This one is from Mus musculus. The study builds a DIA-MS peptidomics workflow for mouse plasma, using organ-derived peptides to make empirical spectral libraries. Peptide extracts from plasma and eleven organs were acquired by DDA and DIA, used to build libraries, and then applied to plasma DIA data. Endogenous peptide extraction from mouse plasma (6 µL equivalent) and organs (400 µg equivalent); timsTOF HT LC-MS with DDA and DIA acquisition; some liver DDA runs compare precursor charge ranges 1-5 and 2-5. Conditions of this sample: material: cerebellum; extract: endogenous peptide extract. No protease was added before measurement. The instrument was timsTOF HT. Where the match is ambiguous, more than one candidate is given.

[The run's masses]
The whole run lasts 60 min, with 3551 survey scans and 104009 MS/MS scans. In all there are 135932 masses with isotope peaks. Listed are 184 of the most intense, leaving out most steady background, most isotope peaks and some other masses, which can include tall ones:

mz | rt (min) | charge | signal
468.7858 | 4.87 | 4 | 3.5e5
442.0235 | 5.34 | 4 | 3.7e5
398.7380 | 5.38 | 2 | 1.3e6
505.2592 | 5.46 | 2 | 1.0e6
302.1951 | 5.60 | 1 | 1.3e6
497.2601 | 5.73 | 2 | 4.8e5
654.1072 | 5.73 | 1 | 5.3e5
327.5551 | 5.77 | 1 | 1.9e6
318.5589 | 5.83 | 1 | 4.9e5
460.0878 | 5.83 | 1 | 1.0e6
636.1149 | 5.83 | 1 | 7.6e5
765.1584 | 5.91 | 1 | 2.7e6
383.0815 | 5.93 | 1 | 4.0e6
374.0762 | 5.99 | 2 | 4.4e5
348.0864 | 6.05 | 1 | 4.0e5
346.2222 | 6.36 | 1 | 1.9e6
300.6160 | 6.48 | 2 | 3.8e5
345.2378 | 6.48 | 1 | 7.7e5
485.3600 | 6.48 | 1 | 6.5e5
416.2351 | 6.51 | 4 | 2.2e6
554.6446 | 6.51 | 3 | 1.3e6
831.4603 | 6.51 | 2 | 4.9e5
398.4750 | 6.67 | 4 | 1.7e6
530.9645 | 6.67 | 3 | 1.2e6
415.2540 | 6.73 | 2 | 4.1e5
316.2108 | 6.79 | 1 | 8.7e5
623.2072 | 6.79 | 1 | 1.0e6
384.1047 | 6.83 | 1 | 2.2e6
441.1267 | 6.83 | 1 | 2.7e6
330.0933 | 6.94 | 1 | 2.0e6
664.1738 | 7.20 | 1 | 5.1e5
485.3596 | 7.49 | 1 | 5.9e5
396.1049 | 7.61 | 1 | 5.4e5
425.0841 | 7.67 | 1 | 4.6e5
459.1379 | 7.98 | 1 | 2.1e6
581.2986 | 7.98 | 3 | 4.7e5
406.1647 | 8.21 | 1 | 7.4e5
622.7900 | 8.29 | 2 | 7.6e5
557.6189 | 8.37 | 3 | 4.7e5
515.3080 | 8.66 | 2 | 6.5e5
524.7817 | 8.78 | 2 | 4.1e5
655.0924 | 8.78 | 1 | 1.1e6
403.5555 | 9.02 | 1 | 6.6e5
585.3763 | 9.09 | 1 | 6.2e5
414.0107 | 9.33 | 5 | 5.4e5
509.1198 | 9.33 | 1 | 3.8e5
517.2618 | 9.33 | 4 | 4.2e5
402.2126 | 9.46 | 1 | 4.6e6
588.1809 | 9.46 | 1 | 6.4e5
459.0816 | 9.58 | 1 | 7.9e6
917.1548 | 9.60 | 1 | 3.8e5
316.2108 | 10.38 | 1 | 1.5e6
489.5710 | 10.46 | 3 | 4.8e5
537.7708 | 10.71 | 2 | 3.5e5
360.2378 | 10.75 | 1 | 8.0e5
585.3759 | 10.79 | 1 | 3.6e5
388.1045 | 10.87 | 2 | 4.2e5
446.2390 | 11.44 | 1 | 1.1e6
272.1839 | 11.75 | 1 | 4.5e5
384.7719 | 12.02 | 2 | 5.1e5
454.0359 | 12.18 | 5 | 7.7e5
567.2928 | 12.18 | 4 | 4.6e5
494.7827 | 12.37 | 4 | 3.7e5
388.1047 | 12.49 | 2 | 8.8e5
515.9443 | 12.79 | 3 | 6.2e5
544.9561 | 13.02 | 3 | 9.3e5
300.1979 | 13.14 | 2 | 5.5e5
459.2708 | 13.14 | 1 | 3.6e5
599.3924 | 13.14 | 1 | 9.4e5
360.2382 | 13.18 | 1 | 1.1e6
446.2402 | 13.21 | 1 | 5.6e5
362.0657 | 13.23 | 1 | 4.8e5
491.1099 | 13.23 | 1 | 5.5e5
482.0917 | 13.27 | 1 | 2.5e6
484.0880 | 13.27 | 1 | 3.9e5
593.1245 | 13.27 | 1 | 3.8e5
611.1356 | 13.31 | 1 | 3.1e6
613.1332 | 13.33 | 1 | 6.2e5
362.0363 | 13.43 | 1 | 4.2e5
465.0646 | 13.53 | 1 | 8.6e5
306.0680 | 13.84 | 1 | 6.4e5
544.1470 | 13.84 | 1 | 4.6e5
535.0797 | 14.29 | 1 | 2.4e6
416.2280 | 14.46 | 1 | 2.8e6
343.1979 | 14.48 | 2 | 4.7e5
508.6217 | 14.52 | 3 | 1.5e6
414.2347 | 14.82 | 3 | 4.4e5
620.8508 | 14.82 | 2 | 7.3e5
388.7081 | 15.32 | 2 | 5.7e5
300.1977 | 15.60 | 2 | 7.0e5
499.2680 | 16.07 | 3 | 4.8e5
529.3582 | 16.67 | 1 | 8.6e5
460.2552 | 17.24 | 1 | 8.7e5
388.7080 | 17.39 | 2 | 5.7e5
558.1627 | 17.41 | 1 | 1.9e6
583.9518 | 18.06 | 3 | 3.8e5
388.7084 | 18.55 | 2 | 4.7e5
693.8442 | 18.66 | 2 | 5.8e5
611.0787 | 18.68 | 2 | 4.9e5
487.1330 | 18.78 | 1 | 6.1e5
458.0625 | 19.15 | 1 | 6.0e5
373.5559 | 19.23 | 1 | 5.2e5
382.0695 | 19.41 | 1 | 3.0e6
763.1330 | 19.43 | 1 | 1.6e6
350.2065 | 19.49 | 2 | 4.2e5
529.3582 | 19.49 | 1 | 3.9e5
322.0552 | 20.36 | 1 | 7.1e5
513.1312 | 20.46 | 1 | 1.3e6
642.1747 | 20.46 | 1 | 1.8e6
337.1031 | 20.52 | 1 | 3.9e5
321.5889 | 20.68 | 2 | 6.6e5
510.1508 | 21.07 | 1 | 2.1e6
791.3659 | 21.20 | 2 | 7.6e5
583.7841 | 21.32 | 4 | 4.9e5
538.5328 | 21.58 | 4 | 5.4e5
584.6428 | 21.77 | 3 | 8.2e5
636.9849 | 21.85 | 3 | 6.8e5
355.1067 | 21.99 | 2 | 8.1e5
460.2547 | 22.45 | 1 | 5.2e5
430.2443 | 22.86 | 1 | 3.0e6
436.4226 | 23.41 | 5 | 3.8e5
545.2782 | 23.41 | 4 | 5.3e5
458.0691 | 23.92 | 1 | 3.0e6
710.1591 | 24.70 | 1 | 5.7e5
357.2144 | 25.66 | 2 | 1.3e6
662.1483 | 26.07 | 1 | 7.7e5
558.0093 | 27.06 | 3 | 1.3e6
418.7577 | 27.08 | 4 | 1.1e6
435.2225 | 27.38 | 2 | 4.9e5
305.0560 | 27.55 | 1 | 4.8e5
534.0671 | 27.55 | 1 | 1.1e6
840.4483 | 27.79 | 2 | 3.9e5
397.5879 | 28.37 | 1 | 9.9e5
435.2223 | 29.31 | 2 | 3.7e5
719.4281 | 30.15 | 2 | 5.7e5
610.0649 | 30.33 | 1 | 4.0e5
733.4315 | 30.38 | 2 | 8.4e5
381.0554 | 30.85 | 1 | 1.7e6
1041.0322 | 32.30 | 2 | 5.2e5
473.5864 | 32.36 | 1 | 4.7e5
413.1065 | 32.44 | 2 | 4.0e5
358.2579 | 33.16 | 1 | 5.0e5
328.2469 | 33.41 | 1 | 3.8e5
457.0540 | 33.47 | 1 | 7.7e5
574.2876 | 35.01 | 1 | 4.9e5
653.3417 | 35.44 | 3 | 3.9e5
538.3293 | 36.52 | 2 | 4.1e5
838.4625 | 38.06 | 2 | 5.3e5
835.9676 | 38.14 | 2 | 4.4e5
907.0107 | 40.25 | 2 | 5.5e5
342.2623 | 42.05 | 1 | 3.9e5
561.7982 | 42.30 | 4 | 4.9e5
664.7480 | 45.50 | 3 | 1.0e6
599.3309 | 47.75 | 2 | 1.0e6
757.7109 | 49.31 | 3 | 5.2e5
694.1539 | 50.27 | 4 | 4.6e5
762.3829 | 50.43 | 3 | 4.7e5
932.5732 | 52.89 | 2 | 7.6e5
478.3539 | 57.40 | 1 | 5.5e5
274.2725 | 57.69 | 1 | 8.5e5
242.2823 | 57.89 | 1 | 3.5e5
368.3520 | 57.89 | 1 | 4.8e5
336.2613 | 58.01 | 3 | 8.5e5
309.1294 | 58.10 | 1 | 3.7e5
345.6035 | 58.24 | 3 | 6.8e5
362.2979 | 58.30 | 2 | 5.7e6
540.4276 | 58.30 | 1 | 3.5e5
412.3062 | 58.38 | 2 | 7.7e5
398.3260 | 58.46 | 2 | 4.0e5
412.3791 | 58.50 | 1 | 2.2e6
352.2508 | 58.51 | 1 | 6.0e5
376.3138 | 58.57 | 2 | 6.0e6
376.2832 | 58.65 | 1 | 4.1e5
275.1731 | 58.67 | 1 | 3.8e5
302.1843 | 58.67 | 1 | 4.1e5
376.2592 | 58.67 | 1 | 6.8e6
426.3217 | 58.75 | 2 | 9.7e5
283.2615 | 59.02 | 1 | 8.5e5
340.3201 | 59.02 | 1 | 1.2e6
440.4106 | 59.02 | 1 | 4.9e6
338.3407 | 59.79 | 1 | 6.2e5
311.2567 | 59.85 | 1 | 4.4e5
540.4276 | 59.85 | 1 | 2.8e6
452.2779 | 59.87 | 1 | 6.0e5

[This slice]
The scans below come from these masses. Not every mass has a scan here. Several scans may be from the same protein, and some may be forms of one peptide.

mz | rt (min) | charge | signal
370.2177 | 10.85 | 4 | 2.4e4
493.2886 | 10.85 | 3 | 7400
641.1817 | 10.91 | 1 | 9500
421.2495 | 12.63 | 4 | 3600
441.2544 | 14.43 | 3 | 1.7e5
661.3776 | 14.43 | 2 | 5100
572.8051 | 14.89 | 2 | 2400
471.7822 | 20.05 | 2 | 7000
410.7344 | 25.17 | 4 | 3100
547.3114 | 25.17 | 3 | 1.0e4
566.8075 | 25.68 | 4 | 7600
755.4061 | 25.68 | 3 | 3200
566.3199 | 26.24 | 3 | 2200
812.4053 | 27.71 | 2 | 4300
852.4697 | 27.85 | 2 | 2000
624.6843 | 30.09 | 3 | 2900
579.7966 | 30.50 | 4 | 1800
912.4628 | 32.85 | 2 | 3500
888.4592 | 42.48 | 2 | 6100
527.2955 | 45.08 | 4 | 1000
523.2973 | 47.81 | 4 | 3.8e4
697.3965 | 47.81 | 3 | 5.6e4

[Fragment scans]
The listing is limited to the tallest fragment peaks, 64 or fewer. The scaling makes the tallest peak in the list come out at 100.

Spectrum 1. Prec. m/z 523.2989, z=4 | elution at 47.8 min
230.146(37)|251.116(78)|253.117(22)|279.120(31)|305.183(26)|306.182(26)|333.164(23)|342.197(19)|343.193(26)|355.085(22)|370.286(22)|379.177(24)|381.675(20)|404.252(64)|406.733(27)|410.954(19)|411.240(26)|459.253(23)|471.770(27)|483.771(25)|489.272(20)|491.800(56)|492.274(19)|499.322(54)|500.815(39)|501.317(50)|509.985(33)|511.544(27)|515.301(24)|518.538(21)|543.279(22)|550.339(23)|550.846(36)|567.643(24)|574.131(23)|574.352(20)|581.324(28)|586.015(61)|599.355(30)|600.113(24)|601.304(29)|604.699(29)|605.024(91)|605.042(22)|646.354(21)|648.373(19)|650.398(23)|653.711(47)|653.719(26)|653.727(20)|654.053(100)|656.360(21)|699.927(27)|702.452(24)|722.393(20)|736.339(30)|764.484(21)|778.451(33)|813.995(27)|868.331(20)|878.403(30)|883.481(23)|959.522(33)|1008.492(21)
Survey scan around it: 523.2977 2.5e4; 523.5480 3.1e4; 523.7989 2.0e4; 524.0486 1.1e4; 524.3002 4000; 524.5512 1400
First choice: MFGIDKDAIVQAVKGLVTKG - 99%
Fragment matches: y_3 305.183, y_4 404.252, y_6 574.352, y_7 702.452, y_10(2+) 500.815, y_11(2+) 550.339, y_14(2+) 699.927, y_18(3+) 604.699, y_19(3+) 653.711, b_2 279.120, b_8 878.403, y_5-H2O 499.322, y_10-H2O(2+) 491.800, b_11-NH3(2+) 601.304, a_2 251.116

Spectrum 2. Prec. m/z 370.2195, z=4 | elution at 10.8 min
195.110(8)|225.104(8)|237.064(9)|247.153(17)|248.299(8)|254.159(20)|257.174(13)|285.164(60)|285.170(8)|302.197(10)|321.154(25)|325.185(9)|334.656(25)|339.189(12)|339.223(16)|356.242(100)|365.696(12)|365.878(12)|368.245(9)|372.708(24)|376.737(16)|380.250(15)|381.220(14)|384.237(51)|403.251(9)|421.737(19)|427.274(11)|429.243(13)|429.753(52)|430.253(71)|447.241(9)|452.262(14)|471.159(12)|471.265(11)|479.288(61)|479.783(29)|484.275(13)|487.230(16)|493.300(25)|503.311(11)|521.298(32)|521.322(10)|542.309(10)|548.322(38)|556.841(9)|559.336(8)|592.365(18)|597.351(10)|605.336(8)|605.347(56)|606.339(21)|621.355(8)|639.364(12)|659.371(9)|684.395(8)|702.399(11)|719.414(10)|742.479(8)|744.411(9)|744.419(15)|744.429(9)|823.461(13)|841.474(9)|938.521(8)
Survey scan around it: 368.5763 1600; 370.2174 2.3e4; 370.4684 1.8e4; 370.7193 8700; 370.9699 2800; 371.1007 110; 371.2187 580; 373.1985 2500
First choice: RQVHVPRGPLYR - 99%
Fragment matches: y_4 548.322, y_5 605.336, y_7(2+) 429.753, y_8(2+) 479.288, y_10(2+) 597.351, b_2 285.164, b_3 384.237, b_4 521.298, y_2-NH3 321.154, y_6-NH3 744.419, y_6-NH3(2+) 372.708, y_7-NH3 841.474, a_2 257.174, a_3 356.242, a_4 493.300, int. PRGPL 521.322

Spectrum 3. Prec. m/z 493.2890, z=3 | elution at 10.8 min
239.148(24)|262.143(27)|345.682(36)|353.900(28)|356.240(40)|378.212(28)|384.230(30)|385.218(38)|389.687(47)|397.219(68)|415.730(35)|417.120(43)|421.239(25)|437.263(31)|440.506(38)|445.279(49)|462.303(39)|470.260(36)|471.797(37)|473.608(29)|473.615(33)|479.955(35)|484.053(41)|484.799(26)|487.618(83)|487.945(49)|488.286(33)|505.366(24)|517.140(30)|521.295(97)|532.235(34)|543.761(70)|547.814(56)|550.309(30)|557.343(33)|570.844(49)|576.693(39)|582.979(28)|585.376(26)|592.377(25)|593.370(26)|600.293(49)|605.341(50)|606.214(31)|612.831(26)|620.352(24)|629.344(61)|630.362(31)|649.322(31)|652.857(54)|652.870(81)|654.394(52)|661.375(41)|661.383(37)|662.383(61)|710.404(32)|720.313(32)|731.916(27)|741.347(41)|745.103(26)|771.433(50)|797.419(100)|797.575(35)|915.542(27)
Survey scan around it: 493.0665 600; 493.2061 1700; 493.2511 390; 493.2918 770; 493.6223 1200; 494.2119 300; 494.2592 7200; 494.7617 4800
The same neutral mass as scan 2, in a different charge state and at about the same time. Shared peaks include scan 2's b_3, b_4 and y_5.
First choice: RQVHVPRGPLYR - 99%
Fragment matches: y_5 605.341, y_9(2+) 547.814, y_11(2+) 661.375, b_3 384.230, b_4 521.295, b_5 620.352, b_7(2+) 437.263, b_10(2+) 570.844, y_7-NH3(2+) 421.239, y_11-NH3(2+) 652.870, a_3 356.240, precursor-NH3(3+) 487.618

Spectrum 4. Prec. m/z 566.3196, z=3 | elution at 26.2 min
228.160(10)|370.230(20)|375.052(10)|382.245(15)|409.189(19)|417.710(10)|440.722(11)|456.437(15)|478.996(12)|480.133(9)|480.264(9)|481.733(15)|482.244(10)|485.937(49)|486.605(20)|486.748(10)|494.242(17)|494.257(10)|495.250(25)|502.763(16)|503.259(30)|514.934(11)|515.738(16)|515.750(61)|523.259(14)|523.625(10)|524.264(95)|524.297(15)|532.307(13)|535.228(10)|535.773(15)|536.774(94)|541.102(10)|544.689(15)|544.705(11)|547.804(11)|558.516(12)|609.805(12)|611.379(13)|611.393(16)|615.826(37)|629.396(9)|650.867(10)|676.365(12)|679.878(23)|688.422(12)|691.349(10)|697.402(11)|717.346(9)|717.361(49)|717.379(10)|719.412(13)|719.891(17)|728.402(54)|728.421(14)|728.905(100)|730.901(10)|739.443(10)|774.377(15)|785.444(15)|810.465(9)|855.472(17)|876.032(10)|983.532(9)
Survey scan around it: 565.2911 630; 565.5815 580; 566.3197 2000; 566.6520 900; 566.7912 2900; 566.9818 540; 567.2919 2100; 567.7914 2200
First choice: GALPKTFQDGATKLLH - 90%
Fragment matches: y_3 382.245, y_5 611.393, y_7 739.443, y_7(2+) 370.230, y_11(2+) 615.826, y_12(2+) 679.878, y_13(2+) 728.402, y_13(3+) 485.937, y_13-NH3(2+) 719.891, b_7-H2O 697.402

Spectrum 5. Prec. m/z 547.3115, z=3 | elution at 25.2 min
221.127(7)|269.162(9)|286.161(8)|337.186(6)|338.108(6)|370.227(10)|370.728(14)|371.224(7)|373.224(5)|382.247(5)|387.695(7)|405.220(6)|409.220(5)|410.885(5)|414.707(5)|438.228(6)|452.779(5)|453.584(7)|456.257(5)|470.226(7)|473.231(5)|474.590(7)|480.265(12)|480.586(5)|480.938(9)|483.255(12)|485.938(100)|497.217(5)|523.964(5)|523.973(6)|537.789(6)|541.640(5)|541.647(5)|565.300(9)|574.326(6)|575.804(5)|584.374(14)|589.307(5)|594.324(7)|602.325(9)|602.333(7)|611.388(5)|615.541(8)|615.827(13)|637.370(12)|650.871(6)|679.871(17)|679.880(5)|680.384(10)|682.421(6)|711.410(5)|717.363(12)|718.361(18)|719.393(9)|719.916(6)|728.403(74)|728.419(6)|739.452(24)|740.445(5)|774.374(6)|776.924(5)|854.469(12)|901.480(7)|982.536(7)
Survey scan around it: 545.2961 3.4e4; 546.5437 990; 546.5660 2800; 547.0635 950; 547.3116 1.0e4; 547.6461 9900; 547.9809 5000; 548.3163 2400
Compared with scan 4, the neutral mass is about 57.02 Da lighter. The peaks in common include scan 4's y_3, y_5, y_7, y_7(2+), y_11(2+), y_12(2+), y_13(2+) and y_13(3+).
First choice: ALPKTFQDGATKLLH - 99%
Fragment matches: y_2 269.162, y_3 382.247, y_5 611.388, y_6 682.421, y_7 739.452, y_7(2+) 370.227, y_8 854.469, y_9 982.536, y_10(2+) 565.300, y_11(2+) 615.827, y_12(2+) 679.871, y_12(3+) 453.584, y_13(2+) 728.403, y_13(3+) 485.938, b_8 901.480, y_9-NH3(2+) 483.255, y_13-H2O(2+) 719.393, precursor-NH3(3+) 541.640, int. PKTFQ 602.333

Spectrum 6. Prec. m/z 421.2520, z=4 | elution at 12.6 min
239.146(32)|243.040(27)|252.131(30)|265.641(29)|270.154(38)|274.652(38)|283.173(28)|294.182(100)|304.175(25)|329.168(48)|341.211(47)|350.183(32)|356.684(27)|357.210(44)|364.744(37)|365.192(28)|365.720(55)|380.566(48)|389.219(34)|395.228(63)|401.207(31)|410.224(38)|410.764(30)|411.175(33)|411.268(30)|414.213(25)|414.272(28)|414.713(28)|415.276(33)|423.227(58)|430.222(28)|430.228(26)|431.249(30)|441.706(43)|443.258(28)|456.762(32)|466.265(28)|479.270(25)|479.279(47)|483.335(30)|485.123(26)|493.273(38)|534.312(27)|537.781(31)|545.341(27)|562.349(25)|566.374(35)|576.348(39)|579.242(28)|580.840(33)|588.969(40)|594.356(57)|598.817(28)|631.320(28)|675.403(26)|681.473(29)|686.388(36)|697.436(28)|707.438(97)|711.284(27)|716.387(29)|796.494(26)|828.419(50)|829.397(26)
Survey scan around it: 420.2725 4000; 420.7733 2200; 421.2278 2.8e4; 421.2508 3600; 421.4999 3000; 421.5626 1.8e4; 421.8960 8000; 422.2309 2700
First choice: QAKHQPTAIIAKTFK - 90%
Fragment matches: y_2 294.182, y_3 395.228, y_5 594.356, y_6 707.438, y_7(2+) 410.764, y_10(2+) 545.341, y_5-H2O 576.348, b_9-H2O(2+) 479.270, b_13-NH3(2+) 686.388, y_7(2+) iso1 411.268

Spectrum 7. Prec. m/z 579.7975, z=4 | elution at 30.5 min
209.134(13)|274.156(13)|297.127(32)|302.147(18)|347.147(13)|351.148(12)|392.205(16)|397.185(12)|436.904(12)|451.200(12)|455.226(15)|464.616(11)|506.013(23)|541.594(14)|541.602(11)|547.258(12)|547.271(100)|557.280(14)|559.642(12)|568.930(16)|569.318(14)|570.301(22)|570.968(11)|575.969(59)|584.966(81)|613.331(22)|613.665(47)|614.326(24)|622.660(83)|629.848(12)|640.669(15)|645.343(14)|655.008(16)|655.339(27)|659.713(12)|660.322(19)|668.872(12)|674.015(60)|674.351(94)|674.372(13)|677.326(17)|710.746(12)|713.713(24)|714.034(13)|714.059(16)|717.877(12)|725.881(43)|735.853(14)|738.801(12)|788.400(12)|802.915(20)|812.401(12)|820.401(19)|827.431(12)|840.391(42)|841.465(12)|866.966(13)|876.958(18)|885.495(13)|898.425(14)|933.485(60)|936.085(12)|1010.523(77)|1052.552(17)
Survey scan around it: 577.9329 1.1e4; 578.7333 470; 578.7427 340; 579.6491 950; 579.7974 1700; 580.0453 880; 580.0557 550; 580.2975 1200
First choice: TGEKGFGYKGSSFHRIIPGFM - 90%
Fragment matches: y_2 297.127, y_4 451.200, b_7 677.326, b_8 840.391, b_15(2+) 820.401, b_15(3+) 547.271, b_16(3+) 584.966, b_17(2+) 933.485, b_17(3+) 622.660, b_18(3+) 655.008, b_19(2+) 1010.523, b_19(3+) 674.015, b_5-H2O 455.226, b_18(3+) iso1 655.339, b_19(3+) iso1 674.351

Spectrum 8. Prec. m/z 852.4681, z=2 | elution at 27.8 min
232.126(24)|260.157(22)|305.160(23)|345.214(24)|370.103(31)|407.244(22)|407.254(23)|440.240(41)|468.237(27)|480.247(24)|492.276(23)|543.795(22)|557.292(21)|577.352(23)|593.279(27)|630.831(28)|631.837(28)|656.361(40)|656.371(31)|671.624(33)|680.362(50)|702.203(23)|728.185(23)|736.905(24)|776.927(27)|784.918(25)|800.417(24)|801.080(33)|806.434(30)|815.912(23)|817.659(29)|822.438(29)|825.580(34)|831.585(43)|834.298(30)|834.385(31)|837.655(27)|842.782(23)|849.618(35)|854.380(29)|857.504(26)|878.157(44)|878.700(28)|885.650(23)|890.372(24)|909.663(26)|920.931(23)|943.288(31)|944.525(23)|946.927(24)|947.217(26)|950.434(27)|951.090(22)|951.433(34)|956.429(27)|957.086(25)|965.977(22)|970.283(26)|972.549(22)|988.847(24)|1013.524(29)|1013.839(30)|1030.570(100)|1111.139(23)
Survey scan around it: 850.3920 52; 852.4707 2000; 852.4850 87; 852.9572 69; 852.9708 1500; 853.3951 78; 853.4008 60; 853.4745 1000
First choice: TTALSTVSSGAQRVLVN - 90%
Fragment matches: y_2 232.126, y_3 345.214, y_10 1030.570, b_13(2+) 630.831, b_14(2+) 680.362, b_15(2+) 736.905, y_10-NH3 1013.524, b_6-H2O 557.292, b_7-H2O 656.361

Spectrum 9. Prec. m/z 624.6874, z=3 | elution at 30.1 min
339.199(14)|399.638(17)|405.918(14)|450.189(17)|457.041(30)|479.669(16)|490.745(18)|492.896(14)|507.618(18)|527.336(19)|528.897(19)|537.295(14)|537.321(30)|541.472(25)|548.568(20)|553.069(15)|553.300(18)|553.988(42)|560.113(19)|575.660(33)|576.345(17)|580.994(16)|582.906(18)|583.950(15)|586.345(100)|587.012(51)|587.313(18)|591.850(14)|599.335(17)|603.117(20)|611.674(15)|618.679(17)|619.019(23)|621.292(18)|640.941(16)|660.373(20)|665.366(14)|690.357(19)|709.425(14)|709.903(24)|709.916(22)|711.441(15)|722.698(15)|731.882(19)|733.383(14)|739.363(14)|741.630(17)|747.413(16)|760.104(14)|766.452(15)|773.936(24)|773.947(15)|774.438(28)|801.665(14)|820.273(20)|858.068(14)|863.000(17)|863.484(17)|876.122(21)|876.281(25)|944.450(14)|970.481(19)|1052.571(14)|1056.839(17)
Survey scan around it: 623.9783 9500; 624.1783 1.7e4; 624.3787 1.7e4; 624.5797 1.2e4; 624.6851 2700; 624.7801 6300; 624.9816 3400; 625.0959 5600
First choice: DPLQVHLPLRQIGEKE - 90%
Fragment matches: y_10(2+) 591.850, y_11(2+) 660.373, y_12(2+) 709.903, y_13(2+) 773.936, y_14(3+) 553.988, y_15(3+) 586.345, b_5 553.300, b_6 690.357, b_15(2+) 863.000, y_9-NH3 1052.571, b_10-H2O(2+) 576.345, precursor-H2O(3+) 618.679, precursor-NH3(3+) 619.019, y_13(2+) iso1 774.438

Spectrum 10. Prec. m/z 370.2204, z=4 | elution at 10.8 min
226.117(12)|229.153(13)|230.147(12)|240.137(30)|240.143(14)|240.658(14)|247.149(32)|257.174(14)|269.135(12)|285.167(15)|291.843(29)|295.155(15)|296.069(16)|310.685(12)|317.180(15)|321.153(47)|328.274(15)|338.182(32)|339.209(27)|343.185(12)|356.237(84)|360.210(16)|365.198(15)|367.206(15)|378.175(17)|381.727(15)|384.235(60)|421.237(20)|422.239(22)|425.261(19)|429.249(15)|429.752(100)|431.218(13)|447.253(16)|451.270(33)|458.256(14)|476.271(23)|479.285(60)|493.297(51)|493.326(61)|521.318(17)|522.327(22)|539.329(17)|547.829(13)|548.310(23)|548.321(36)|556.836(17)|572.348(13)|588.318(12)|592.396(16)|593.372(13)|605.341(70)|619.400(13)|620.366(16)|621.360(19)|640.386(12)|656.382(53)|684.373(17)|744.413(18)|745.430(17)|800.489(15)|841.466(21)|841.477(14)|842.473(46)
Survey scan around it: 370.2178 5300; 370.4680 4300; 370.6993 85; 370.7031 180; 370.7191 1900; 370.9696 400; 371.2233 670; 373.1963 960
The same precursor as scan 2 and at about the same time. Recurring here: that scan's b_2, b_3, y_4, y_5, y_7(2+) and y_8(2+).
First choice: RQVHVPRGPLYR - 99%
Fragment matches: y_2 338.182, y_3 451.270, y_4 548.321, y_5 605.341, y_7(2+) 429.752, y_8(2+) 479.285, b_2 285.167, b_3 384.235, b_5 620.366, b_5(2+) 310.685, b_7(3+) 291.843, y_2-NH3 321.153, y_5-NH3 588.318, y_6-NH3 744.413, y_7-NH3 841.466, y_7-NH3(2+) 421.237, b_3-NH3 367.206, a_2 257.174, a_3 356.237, int. PRGPL 521.318

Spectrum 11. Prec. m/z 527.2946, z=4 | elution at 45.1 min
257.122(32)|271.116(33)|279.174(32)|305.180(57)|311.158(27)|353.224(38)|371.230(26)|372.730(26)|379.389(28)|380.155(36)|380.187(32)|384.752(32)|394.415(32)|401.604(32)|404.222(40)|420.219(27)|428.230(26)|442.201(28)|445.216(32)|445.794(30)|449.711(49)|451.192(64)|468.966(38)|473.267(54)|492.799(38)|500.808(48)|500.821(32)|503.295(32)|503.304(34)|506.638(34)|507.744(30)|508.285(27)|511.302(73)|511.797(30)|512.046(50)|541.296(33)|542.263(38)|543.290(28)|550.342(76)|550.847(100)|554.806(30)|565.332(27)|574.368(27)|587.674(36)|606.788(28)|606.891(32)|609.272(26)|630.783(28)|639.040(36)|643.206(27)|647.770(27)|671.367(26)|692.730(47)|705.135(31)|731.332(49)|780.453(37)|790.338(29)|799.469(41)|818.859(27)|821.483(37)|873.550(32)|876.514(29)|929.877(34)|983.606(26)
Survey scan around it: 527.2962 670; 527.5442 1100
Against scan 1, the neutral mass is about 15.98 Da heavier. Shared peaks include that scan's y_3, y_10(2+) and y_11(2+).
First choice: M[Oxidation]FGIDKDAIVQAVKGLVTKG - 90%
Fragment matches: y_3 305.180, y_10(2+) 500.808, y_11(2+) 550.342, y_16(2+) 821.483, y_11(2+) iso1 550.847

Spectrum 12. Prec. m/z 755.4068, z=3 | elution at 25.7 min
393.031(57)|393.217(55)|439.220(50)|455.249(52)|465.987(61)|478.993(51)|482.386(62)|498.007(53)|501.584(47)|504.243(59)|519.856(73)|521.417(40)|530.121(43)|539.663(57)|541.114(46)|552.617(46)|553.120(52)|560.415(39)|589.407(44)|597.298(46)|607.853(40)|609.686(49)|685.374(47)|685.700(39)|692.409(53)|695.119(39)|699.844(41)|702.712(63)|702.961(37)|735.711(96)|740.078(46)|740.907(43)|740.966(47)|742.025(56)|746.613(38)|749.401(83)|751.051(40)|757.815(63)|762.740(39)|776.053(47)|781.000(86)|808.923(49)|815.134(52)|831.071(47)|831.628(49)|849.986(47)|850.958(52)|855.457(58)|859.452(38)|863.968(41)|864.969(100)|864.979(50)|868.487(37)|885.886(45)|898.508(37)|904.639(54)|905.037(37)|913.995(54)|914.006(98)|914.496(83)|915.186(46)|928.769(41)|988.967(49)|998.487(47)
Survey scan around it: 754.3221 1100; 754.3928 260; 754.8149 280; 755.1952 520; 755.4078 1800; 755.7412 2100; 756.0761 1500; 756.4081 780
First choice: [Gln->pyro-Glu]-QVEVVTQDERKALHTTASLR - 90%
Fragment matches: y_7(2+) 393.217, y_8 898.508, y_13(2+) 749.401, y_15(2+) 863.968, y_18(3+) 685.374, b_4 439.220, b_14(2+) 808.923, b_15(2+) 859.452, y_13-NH3(2+) 740.907, y_15-NH3(2+) 855.457

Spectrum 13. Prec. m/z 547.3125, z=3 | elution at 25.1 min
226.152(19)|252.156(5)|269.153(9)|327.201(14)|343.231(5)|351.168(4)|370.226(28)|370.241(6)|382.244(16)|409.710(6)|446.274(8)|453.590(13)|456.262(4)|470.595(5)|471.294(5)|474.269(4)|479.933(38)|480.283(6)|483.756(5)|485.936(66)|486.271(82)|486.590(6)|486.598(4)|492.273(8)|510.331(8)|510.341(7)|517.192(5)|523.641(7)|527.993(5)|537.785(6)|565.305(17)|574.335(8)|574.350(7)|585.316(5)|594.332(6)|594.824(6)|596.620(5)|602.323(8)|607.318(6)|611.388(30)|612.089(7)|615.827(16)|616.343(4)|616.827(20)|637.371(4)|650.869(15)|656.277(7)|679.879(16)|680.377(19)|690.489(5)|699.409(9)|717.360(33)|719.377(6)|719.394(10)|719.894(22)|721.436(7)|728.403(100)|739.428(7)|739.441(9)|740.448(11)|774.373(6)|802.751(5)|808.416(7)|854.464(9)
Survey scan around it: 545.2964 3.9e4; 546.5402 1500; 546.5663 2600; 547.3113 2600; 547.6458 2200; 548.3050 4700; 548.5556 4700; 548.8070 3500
The same precursor as scan 5 and at about the same time. The peaks in common include that scan's y_7, y_7(2+), y_8, y_10(2+), y_11(2+), y_12(2+), y_13(2+) and y_13(3+).
First choice: ALPKTFQDGATKLLH - 99%
Fragment matches: y_3 382.244, y_4 510.341, y_5 611.388, y_7 739.441, y_7(2+) 370.226, y_8 854.464, y_10(2+) 565.305, y_11(2+) 615.827, y_12(2+) 679.879, y_13(2+) 728.403, y_13(3+) 485.936, y_7-H2O 721.436, y_11-NH3(2+) 607.318, y_13-H2O(2+) 719.394, y_13-NH3(2+) 719.894, int. PKT 327.201, int. PKTF 474.269, int. PKTFQD 717.360, y_13(3+) iso1 486.271, y_12(2+) iso1 680.377

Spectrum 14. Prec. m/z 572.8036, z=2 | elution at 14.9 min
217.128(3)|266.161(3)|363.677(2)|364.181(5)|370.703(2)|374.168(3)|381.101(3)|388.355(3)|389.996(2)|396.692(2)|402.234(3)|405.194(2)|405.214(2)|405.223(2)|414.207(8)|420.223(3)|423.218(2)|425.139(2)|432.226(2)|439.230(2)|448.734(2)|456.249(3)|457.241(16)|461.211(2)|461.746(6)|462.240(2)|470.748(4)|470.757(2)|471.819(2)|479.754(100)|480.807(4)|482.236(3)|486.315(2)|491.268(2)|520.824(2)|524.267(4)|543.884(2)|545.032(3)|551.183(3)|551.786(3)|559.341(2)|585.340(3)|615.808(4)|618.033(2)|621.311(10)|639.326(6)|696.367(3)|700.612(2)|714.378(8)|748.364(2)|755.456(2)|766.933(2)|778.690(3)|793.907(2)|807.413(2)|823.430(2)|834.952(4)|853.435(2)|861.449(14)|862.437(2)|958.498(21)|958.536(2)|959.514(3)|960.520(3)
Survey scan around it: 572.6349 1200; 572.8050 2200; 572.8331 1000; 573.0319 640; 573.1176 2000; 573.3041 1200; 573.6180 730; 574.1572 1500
First choice: SVPFEKHSTL - 90%
Fragment matches: y_4 457.241, y_5 585.340, y_6 714.378, y_7 861.449, y_8 958.498, y_8(2+) 479.754, y_4-H2O 439.230, y_6-H2O 696.367, y_8-H2O(2+) 470.748, b_7-H2O 807.413, int. KH 266.161, int. FEK 405.214, int. EKHS 482.236, int. PFEKH 639.326

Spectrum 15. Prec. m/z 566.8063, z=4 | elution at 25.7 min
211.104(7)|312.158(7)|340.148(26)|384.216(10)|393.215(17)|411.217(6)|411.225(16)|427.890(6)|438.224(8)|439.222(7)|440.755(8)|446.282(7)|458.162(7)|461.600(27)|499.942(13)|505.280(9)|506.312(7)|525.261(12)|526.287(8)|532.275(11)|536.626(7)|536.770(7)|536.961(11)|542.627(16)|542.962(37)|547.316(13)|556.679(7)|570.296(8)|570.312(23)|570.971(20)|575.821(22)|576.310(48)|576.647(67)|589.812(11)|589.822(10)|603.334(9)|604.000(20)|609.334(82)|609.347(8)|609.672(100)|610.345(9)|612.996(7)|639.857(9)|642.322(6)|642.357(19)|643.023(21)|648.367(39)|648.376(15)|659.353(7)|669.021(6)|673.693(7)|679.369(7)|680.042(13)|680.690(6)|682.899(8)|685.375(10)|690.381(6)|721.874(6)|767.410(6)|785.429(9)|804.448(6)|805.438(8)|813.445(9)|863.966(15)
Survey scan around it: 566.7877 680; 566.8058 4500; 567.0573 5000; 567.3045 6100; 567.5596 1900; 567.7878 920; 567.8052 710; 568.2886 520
The same neutral mass as scan 12, in a different charge state and at about the same time. Recurring here: scan 12's b_4, y_7(2+), y_15(2+) and y_18(3+).
First choice: [Gln->pyro-Glu]-QVEVVTQDERKALHTTASLR - 99%
Fragment matches: y_5 547.316, y_6 648.367, y_7 785.429, y_7(2+) 393.215, y_12(3+) 461.600, y_13(3+) 499.942, y_14(2+) 813.445, y_14(3+) 542.627, y_15(2+) 863.966, y_15(3+) 576.310, y_16(3+) 609.334, y_17(3+) 642.357, y_18(3+) 685.375, b_2 211.104, b_3 340.148, b_4 439.222, y_7-H2O 767.410, y_7-H2O(2+) 384.216, y_8-H2O(2+) 440.755, y_12-H2O(2+) 682.899, y_14-H2O(2+) 804.448, a_3 312.158, a_4 411.225, y_15(3+) iso1 576.647, y_16(3+) iso1 609.672

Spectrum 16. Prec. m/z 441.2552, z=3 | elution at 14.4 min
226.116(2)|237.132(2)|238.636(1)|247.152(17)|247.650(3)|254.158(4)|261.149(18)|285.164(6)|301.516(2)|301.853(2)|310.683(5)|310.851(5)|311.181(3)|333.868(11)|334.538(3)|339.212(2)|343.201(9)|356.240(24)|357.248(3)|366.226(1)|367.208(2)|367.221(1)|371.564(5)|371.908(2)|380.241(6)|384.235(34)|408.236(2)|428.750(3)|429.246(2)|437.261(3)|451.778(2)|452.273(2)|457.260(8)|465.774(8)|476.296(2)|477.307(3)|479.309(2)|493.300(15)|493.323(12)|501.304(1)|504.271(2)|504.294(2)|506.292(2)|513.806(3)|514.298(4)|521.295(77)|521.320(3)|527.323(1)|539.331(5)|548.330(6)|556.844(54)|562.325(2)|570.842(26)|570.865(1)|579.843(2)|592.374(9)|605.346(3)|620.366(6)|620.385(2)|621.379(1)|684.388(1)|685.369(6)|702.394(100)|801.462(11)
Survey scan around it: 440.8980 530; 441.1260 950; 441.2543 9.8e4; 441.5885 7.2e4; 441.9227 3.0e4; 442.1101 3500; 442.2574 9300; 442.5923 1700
Relative to scan 3, this peptide measures about 156.10 Da lighter. Recurring here: that scan's b_3, b_4, b_5, b_7(2+) and b_10(2+).
First choice: RQVHVPRGPLY - 99%
Fragment matches: y_5 605.346, y_6 702.394, y_7 801.462, b_2 285.164, b_3 384.235, b_4 521.295, b_4(2+) 261.149, b_5 620.366, b_5(2+) 310.683, b_7(2+) 437.261, b_8(2+) 465.774, b_9(2+) 514.298, b_10(2+) 570.842, y_6-NH3 685.369, b_3-H2O 366.226, b_3-NH3 367.208, b_4-NH3 504.271, b_7-NH3(2+) 428.750, b_8-NH3(2+) 457.260, b_10-NH3(2+) 562.325, a_3 356.240, a_4 493.300, int. PRG 311.181, int. PRGP 408.236, int. PRGPL 521.320

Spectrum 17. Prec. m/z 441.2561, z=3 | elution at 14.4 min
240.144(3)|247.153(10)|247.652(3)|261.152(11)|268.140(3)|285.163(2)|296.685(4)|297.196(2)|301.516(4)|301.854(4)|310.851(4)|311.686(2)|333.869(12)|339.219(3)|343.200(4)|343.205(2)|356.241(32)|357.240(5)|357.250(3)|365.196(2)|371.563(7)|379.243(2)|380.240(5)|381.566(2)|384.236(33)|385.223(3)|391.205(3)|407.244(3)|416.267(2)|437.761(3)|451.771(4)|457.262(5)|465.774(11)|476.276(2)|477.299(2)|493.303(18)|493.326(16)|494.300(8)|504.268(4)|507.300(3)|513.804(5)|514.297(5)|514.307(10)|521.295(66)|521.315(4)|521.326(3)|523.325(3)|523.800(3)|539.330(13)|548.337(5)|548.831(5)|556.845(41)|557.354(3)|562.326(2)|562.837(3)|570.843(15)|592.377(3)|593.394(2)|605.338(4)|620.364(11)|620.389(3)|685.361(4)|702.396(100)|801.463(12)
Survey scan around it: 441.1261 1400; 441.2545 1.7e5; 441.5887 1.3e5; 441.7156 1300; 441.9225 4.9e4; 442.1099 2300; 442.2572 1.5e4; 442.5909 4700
The same precursor as scan 16 and at about the same time. The peaks in common include scan 16's b_4(2+), b_5, b_8(2+), b_9(2+), b_10(2+), y_5, y_6 and y_7.
First choice: RQVHVPRGPLY - 99%
Fragment matches: y_5 605.338, y_6 702.396, y_7 801.463, b_3 384.236, b_4 521.295, b_4(2+) 261.152, b_5 620.364, b_8(2+) 465.774, b_9(2+) 514.297, b_10(2+) 570.843, b_2-NH3 268.140, b_4-NH3 504.268, b_8-NH3(2+) 457.262, b_10-NH3(2+) 562.326, a_3 356.241, a_4 493.303, int. QVH 365.196

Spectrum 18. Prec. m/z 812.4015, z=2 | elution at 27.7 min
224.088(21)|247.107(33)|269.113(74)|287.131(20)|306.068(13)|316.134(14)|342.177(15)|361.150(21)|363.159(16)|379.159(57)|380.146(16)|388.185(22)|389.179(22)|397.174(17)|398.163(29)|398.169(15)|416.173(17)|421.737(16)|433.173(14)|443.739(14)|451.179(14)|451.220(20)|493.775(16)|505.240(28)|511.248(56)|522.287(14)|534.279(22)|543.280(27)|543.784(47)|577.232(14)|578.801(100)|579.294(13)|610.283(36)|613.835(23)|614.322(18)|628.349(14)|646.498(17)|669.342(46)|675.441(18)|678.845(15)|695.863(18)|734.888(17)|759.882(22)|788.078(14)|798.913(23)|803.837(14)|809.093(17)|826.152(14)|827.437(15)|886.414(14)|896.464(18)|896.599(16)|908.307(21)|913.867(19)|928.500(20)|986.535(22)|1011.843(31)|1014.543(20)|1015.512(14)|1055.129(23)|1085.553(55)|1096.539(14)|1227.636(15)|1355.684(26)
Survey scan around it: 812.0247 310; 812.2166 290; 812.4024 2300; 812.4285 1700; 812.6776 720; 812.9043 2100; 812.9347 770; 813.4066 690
First choice: [Acetyl]-SGQTLTDRIAAAQYS - 99%
Fragment matches: y_2 269.113, y_3 397.174, y_6 610.283, b_4 416.173, b_8(2+) 451.220, b_10 1085.553, b_10(2+) 543.280, b_11(2+) 578.801, b_12 1227.636, b_12(2+) 614.322, b_13 1355.684, b_14(2+) 759.882, y_3-H2O 379.159, y_3-NH3 380.146, y_4-NH3 451.179, b_4-H2O 398.169, b_5-H2O 511.248, b_10-H2O(2+) 534.279, b_13-H2O(2+) 669.342, a_3 287.131, a_4 388.185, int. AAAQ 342.177

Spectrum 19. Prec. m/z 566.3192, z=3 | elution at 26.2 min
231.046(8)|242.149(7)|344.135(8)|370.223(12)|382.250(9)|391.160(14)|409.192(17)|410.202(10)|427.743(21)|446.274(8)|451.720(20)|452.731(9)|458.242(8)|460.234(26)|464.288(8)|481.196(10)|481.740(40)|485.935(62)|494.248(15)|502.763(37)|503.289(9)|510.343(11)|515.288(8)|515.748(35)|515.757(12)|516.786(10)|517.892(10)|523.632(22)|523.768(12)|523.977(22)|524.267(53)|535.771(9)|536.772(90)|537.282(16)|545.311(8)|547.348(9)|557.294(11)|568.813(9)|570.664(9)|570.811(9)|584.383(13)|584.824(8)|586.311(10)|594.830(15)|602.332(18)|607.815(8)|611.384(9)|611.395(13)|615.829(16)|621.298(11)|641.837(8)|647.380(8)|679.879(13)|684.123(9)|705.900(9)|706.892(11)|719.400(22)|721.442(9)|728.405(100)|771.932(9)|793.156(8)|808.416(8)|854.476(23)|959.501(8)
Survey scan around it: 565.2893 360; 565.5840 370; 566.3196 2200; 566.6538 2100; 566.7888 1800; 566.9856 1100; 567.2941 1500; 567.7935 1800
The same precursor as scan 4 and at about the same time. Recurring here: that scan's y_3, y_5, y_7(2+), y_11(2+), y_12(2+) and y_13(2+).
First choice: GALPKTFQDGATKLLH - 99%
Fragment matches: y_3 382.250, y_4 510.343, y_5 611.384, y_7(2+) 370.223, y_8 854.476, y_8(2+) 427.743, y_11(2+) 615.829, y_12(2+) 679.879, y_13(2+) 728.405, y_14(3+) 523.632, b_3 242.149, y_7-H2O 721.442, y_13-H2O(2+) 719.400, b_14-H2O(2+) 705.900, int. FQD 391.160, int. PKTFQ 602.332

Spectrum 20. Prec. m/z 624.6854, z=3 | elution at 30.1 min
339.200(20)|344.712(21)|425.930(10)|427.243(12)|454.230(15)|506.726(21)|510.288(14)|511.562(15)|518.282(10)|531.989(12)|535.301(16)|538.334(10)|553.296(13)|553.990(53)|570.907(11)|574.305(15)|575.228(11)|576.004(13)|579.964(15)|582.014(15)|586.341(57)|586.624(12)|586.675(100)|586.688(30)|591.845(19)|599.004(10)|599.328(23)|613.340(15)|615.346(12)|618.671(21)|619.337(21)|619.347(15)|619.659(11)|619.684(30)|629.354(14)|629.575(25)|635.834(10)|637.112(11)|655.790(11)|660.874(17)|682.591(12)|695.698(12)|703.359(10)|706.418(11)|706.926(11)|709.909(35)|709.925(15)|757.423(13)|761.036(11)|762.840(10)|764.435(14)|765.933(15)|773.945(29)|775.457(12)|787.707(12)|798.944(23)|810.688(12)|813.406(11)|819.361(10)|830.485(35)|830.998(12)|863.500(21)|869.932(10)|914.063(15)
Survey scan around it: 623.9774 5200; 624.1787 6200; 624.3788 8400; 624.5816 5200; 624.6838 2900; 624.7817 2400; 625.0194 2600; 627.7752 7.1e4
The same precursor as scan 9 and at about the same time. Shared peaks include scan 9's b_5, y_10(2+), y_12(2+), y_13(2+), y_14(3+) and y_15(3+).
First choice: DPLQVHLPLRQIGEKE - 99%
Fragment matches: y_6 703.359, y_9(2+) 535.301, y_10(2+) 591.845, y_12(2+) 709.909, y_13(2+) 773.945, y_14(2+) 830.485, y_14(3+) 553.990, y_15(3+) 586.341, b_4 454.230, b_5 553.296, b_14(2+) 798.944, precursor-H2O(3+) 618.671, y_15(3+) iso1 586.675

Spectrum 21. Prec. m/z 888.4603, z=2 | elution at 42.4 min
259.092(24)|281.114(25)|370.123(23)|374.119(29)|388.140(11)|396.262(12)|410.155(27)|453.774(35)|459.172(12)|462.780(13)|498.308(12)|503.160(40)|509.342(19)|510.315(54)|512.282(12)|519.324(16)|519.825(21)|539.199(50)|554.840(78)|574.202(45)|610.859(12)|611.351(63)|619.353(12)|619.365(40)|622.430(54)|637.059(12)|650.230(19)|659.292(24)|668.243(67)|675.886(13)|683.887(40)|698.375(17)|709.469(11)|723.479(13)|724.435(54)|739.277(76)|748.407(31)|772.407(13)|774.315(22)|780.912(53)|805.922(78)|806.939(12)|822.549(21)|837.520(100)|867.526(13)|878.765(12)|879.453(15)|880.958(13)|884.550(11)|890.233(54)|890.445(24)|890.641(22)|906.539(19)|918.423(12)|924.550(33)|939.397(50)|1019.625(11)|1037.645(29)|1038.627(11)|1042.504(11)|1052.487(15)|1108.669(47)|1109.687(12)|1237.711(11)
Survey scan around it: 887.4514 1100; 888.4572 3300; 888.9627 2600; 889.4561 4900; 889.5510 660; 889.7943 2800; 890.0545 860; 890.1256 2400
First choice: NTPKAVLLSLAEEEDF - 99%
Fragment matches: y_2 281.114, y_3 410.155, y_4 539.199, y_5 668.243, y_6 739.277, y_8 939.397, y_9 1052.487, y_14(2+) 780.912, b_5 512.282, b_6 611.351, b_7 724.435, b_8 837.520, b_9 924.550, b_9(2+) 462.780, b_10 1037.645, b_10(2+) 519.324, b_11 1108.669, b_11(2+) 554.840, b_12 1237.711, b_12(2+) 619.365, b_13(2+) 683.887, b_14(2+) 748.407, b_15(2+) 805.922, y_5-H2O 650.230, y_14-NH3(2+) 772.407, b_9-H2O 906.539, b_9-H2O(2+) 453.774, b_10-H2O 1019.625, b_10-H2O(2+) 510.315, b_12-NH3(2+) 610.859, precursor-H2O(2+) 879.453, int. EE 259.092, int. EED 374.119, int. PKAV 396.262, int. AEEE 459.172, int. EEED 503.160, int. PKAVL 509.342, int. PKAVLL 622.430

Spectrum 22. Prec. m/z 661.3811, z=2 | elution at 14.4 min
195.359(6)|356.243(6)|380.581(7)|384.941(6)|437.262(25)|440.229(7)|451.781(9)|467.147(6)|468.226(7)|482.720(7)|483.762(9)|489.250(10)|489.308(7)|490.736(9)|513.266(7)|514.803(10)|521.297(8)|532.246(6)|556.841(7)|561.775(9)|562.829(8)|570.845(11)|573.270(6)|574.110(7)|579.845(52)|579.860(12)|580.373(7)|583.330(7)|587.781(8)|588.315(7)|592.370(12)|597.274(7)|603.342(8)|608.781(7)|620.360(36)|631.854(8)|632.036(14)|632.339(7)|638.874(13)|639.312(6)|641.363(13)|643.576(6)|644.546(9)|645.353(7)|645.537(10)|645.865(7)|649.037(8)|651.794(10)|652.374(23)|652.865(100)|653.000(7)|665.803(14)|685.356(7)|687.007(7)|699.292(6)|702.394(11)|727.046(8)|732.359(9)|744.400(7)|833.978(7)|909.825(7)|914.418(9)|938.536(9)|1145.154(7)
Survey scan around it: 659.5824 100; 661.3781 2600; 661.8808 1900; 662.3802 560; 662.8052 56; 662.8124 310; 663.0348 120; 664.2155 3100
The same neutral mass as scan 17, in a different charge state and at about the same time. Recurring here: that scan's b_4, b_5, b_10(2+) and y_6.
First choice: RQVHVPRGPLY - 99%
Fragment matches: y_6 702.394, y_8 938.536, y_10(2+) 583.330, b_4 521.297, b_5 620.360, b_7(2+) 437.262, b_10(2+) 570.845, y_5-NH3 588.315, y_6-NH3 685.356, b_5-NH3 603.342, a_3 356.243, a_5 592.370, precursor-H2O(2+) 652.374, precursor-NH3(2+) 652.865

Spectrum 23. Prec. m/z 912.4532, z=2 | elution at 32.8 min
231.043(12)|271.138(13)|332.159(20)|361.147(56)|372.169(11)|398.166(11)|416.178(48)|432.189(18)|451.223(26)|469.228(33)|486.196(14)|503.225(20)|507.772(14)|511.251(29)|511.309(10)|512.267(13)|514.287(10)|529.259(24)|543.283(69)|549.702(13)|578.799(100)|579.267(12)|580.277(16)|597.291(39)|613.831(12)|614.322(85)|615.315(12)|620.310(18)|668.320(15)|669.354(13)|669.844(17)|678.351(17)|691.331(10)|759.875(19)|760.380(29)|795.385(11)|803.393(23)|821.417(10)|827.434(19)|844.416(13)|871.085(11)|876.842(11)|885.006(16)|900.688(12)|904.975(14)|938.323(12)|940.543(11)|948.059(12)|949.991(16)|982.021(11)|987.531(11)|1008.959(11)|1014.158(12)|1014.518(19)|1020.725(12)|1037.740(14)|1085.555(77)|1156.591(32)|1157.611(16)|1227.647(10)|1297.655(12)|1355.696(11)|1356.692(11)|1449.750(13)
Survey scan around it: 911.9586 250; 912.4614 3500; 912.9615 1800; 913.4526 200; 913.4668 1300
Against scan 18, the neutral mass is about 200.10 Da heavier. The peaks in common include that scan's b_8(2+), b_10, b_10(2+), b_11(2+), b_12, b_12(2+), b_13 and b_14(2+). Shifted by that mass: scan 18's y_2 to 469.228 (y_4 here), y_3 to 597.291 (y_5 here).
First choice: [Acetyl]-SGQTLTDRIAAAQYSVT - 90%
Fragment matches: y_4 469.228, y_5 597.291, y_6 668.320, b_4 416.178, b_5 529.259, b_8(2+) 451.223, b_9 1014.518, b_9(2+) 507.772, b_10 1085.555, b_10(2+) 543.283, b_11 1156.591, b_11(2+) 578.799, b_12 1227.647, b_12(2+) 614.322, b_13 1355.696, b_13(2+) 678.351, b_14(2+) 759.875, b_15(2+) 803.393, y_5-H2O 579.267, b_4-H2O 398.166, b_5-H2O 511.251, b_13-H2O(2+) 669.354, b_13-NH3(2+) 669.844, b_16-NH3(2+) 844.416, int. AAQ 271.138, b_14(2+) iso1 760.380, b_13 iso1 1356.692

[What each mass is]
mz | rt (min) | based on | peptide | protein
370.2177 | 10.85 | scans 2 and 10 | RQVHVPRGPLYR | Igsf8
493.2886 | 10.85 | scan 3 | RQVHVPRGPLYR | Igsf8
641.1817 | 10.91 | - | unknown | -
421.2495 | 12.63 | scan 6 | QAKHQPTAIIAKTFK | Tkt
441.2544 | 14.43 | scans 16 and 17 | RQVHVPRGPLY | Igsf8
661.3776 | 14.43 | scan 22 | RQVHVPRGPLY | Igsf8
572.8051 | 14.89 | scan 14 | SVPFEKHSTL | Pgls
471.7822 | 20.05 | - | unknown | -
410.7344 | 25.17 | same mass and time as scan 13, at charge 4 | ALPKTFQDGATKLLH | Clasp2 (or a close relative)
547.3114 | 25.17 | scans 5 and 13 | ALPKTFQDGATKLLH | Clasp2 (or a close relative)
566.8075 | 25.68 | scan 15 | [Gln->pyro-Glu]-QVEVVTQDERKALHTTASLR | Cd200
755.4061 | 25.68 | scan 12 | [Gln->pyro-Glu]-QVEVVTQDERKALHTTASLR | Cd200
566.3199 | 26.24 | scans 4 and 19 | GALPKTFQDGATKLLH | Clasp2 (or a close relative)
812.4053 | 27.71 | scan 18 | [Acetyl]-SGQTLTDRIAAAQYS | Snap91
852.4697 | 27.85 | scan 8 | TTALSTVSSGAQRVLVN | Clasp2
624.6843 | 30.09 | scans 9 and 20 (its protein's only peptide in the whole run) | DPLQVHLPLRQIGEKE | Mcu (rests on one peptide)
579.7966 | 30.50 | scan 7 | TGEKGFGYKGSSFHRIIPGFM | Ppia
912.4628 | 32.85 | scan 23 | [Acetyl]-SGQTLTDRIAAAQYSVT | Snap91
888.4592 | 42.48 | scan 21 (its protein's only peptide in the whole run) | NTPKAVLLSLAEEEDF | Phkg1 (rests on one peptide)
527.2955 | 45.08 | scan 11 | M[Oxidation]FGIDKDAIVQAVKGLVTKG | Tkt
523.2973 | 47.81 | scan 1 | MFGIDKDAIVQAVKGLVTKG | Tkt
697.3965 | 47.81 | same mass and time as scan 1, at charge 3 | MFGIDKDAIVQAVKGLVTKG | Tkt

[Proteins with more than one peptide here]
- Scans 1, 6 and 11: 2 peptides of Transketolase (Tkt, P40142). These scans cover residues 230-244 and 604-623 of its 623 residues.
- Scans 2, 3, 10, 16, 17 and 22: 2 peptides of Immunoglobulin superfamily member 8 (Igsf8, Q8R366). These scans cover residues 26-37 of its 611 residues.
- Scans 4, 5, 8, 13 and 19: 3 peptides of CLIP-associating protein 2 (Clasp2, Q8BRT1). These scans cover residues 476-492 and 853-868 of its 1286 residues. 2 of the peptides could also come from a close relative.
- Scans 18 and 23: 2 peptides of Clathrin coat assembly protein AP180 (Snap91, Q61548). These scans cover residues 2-18 of its 901 residues.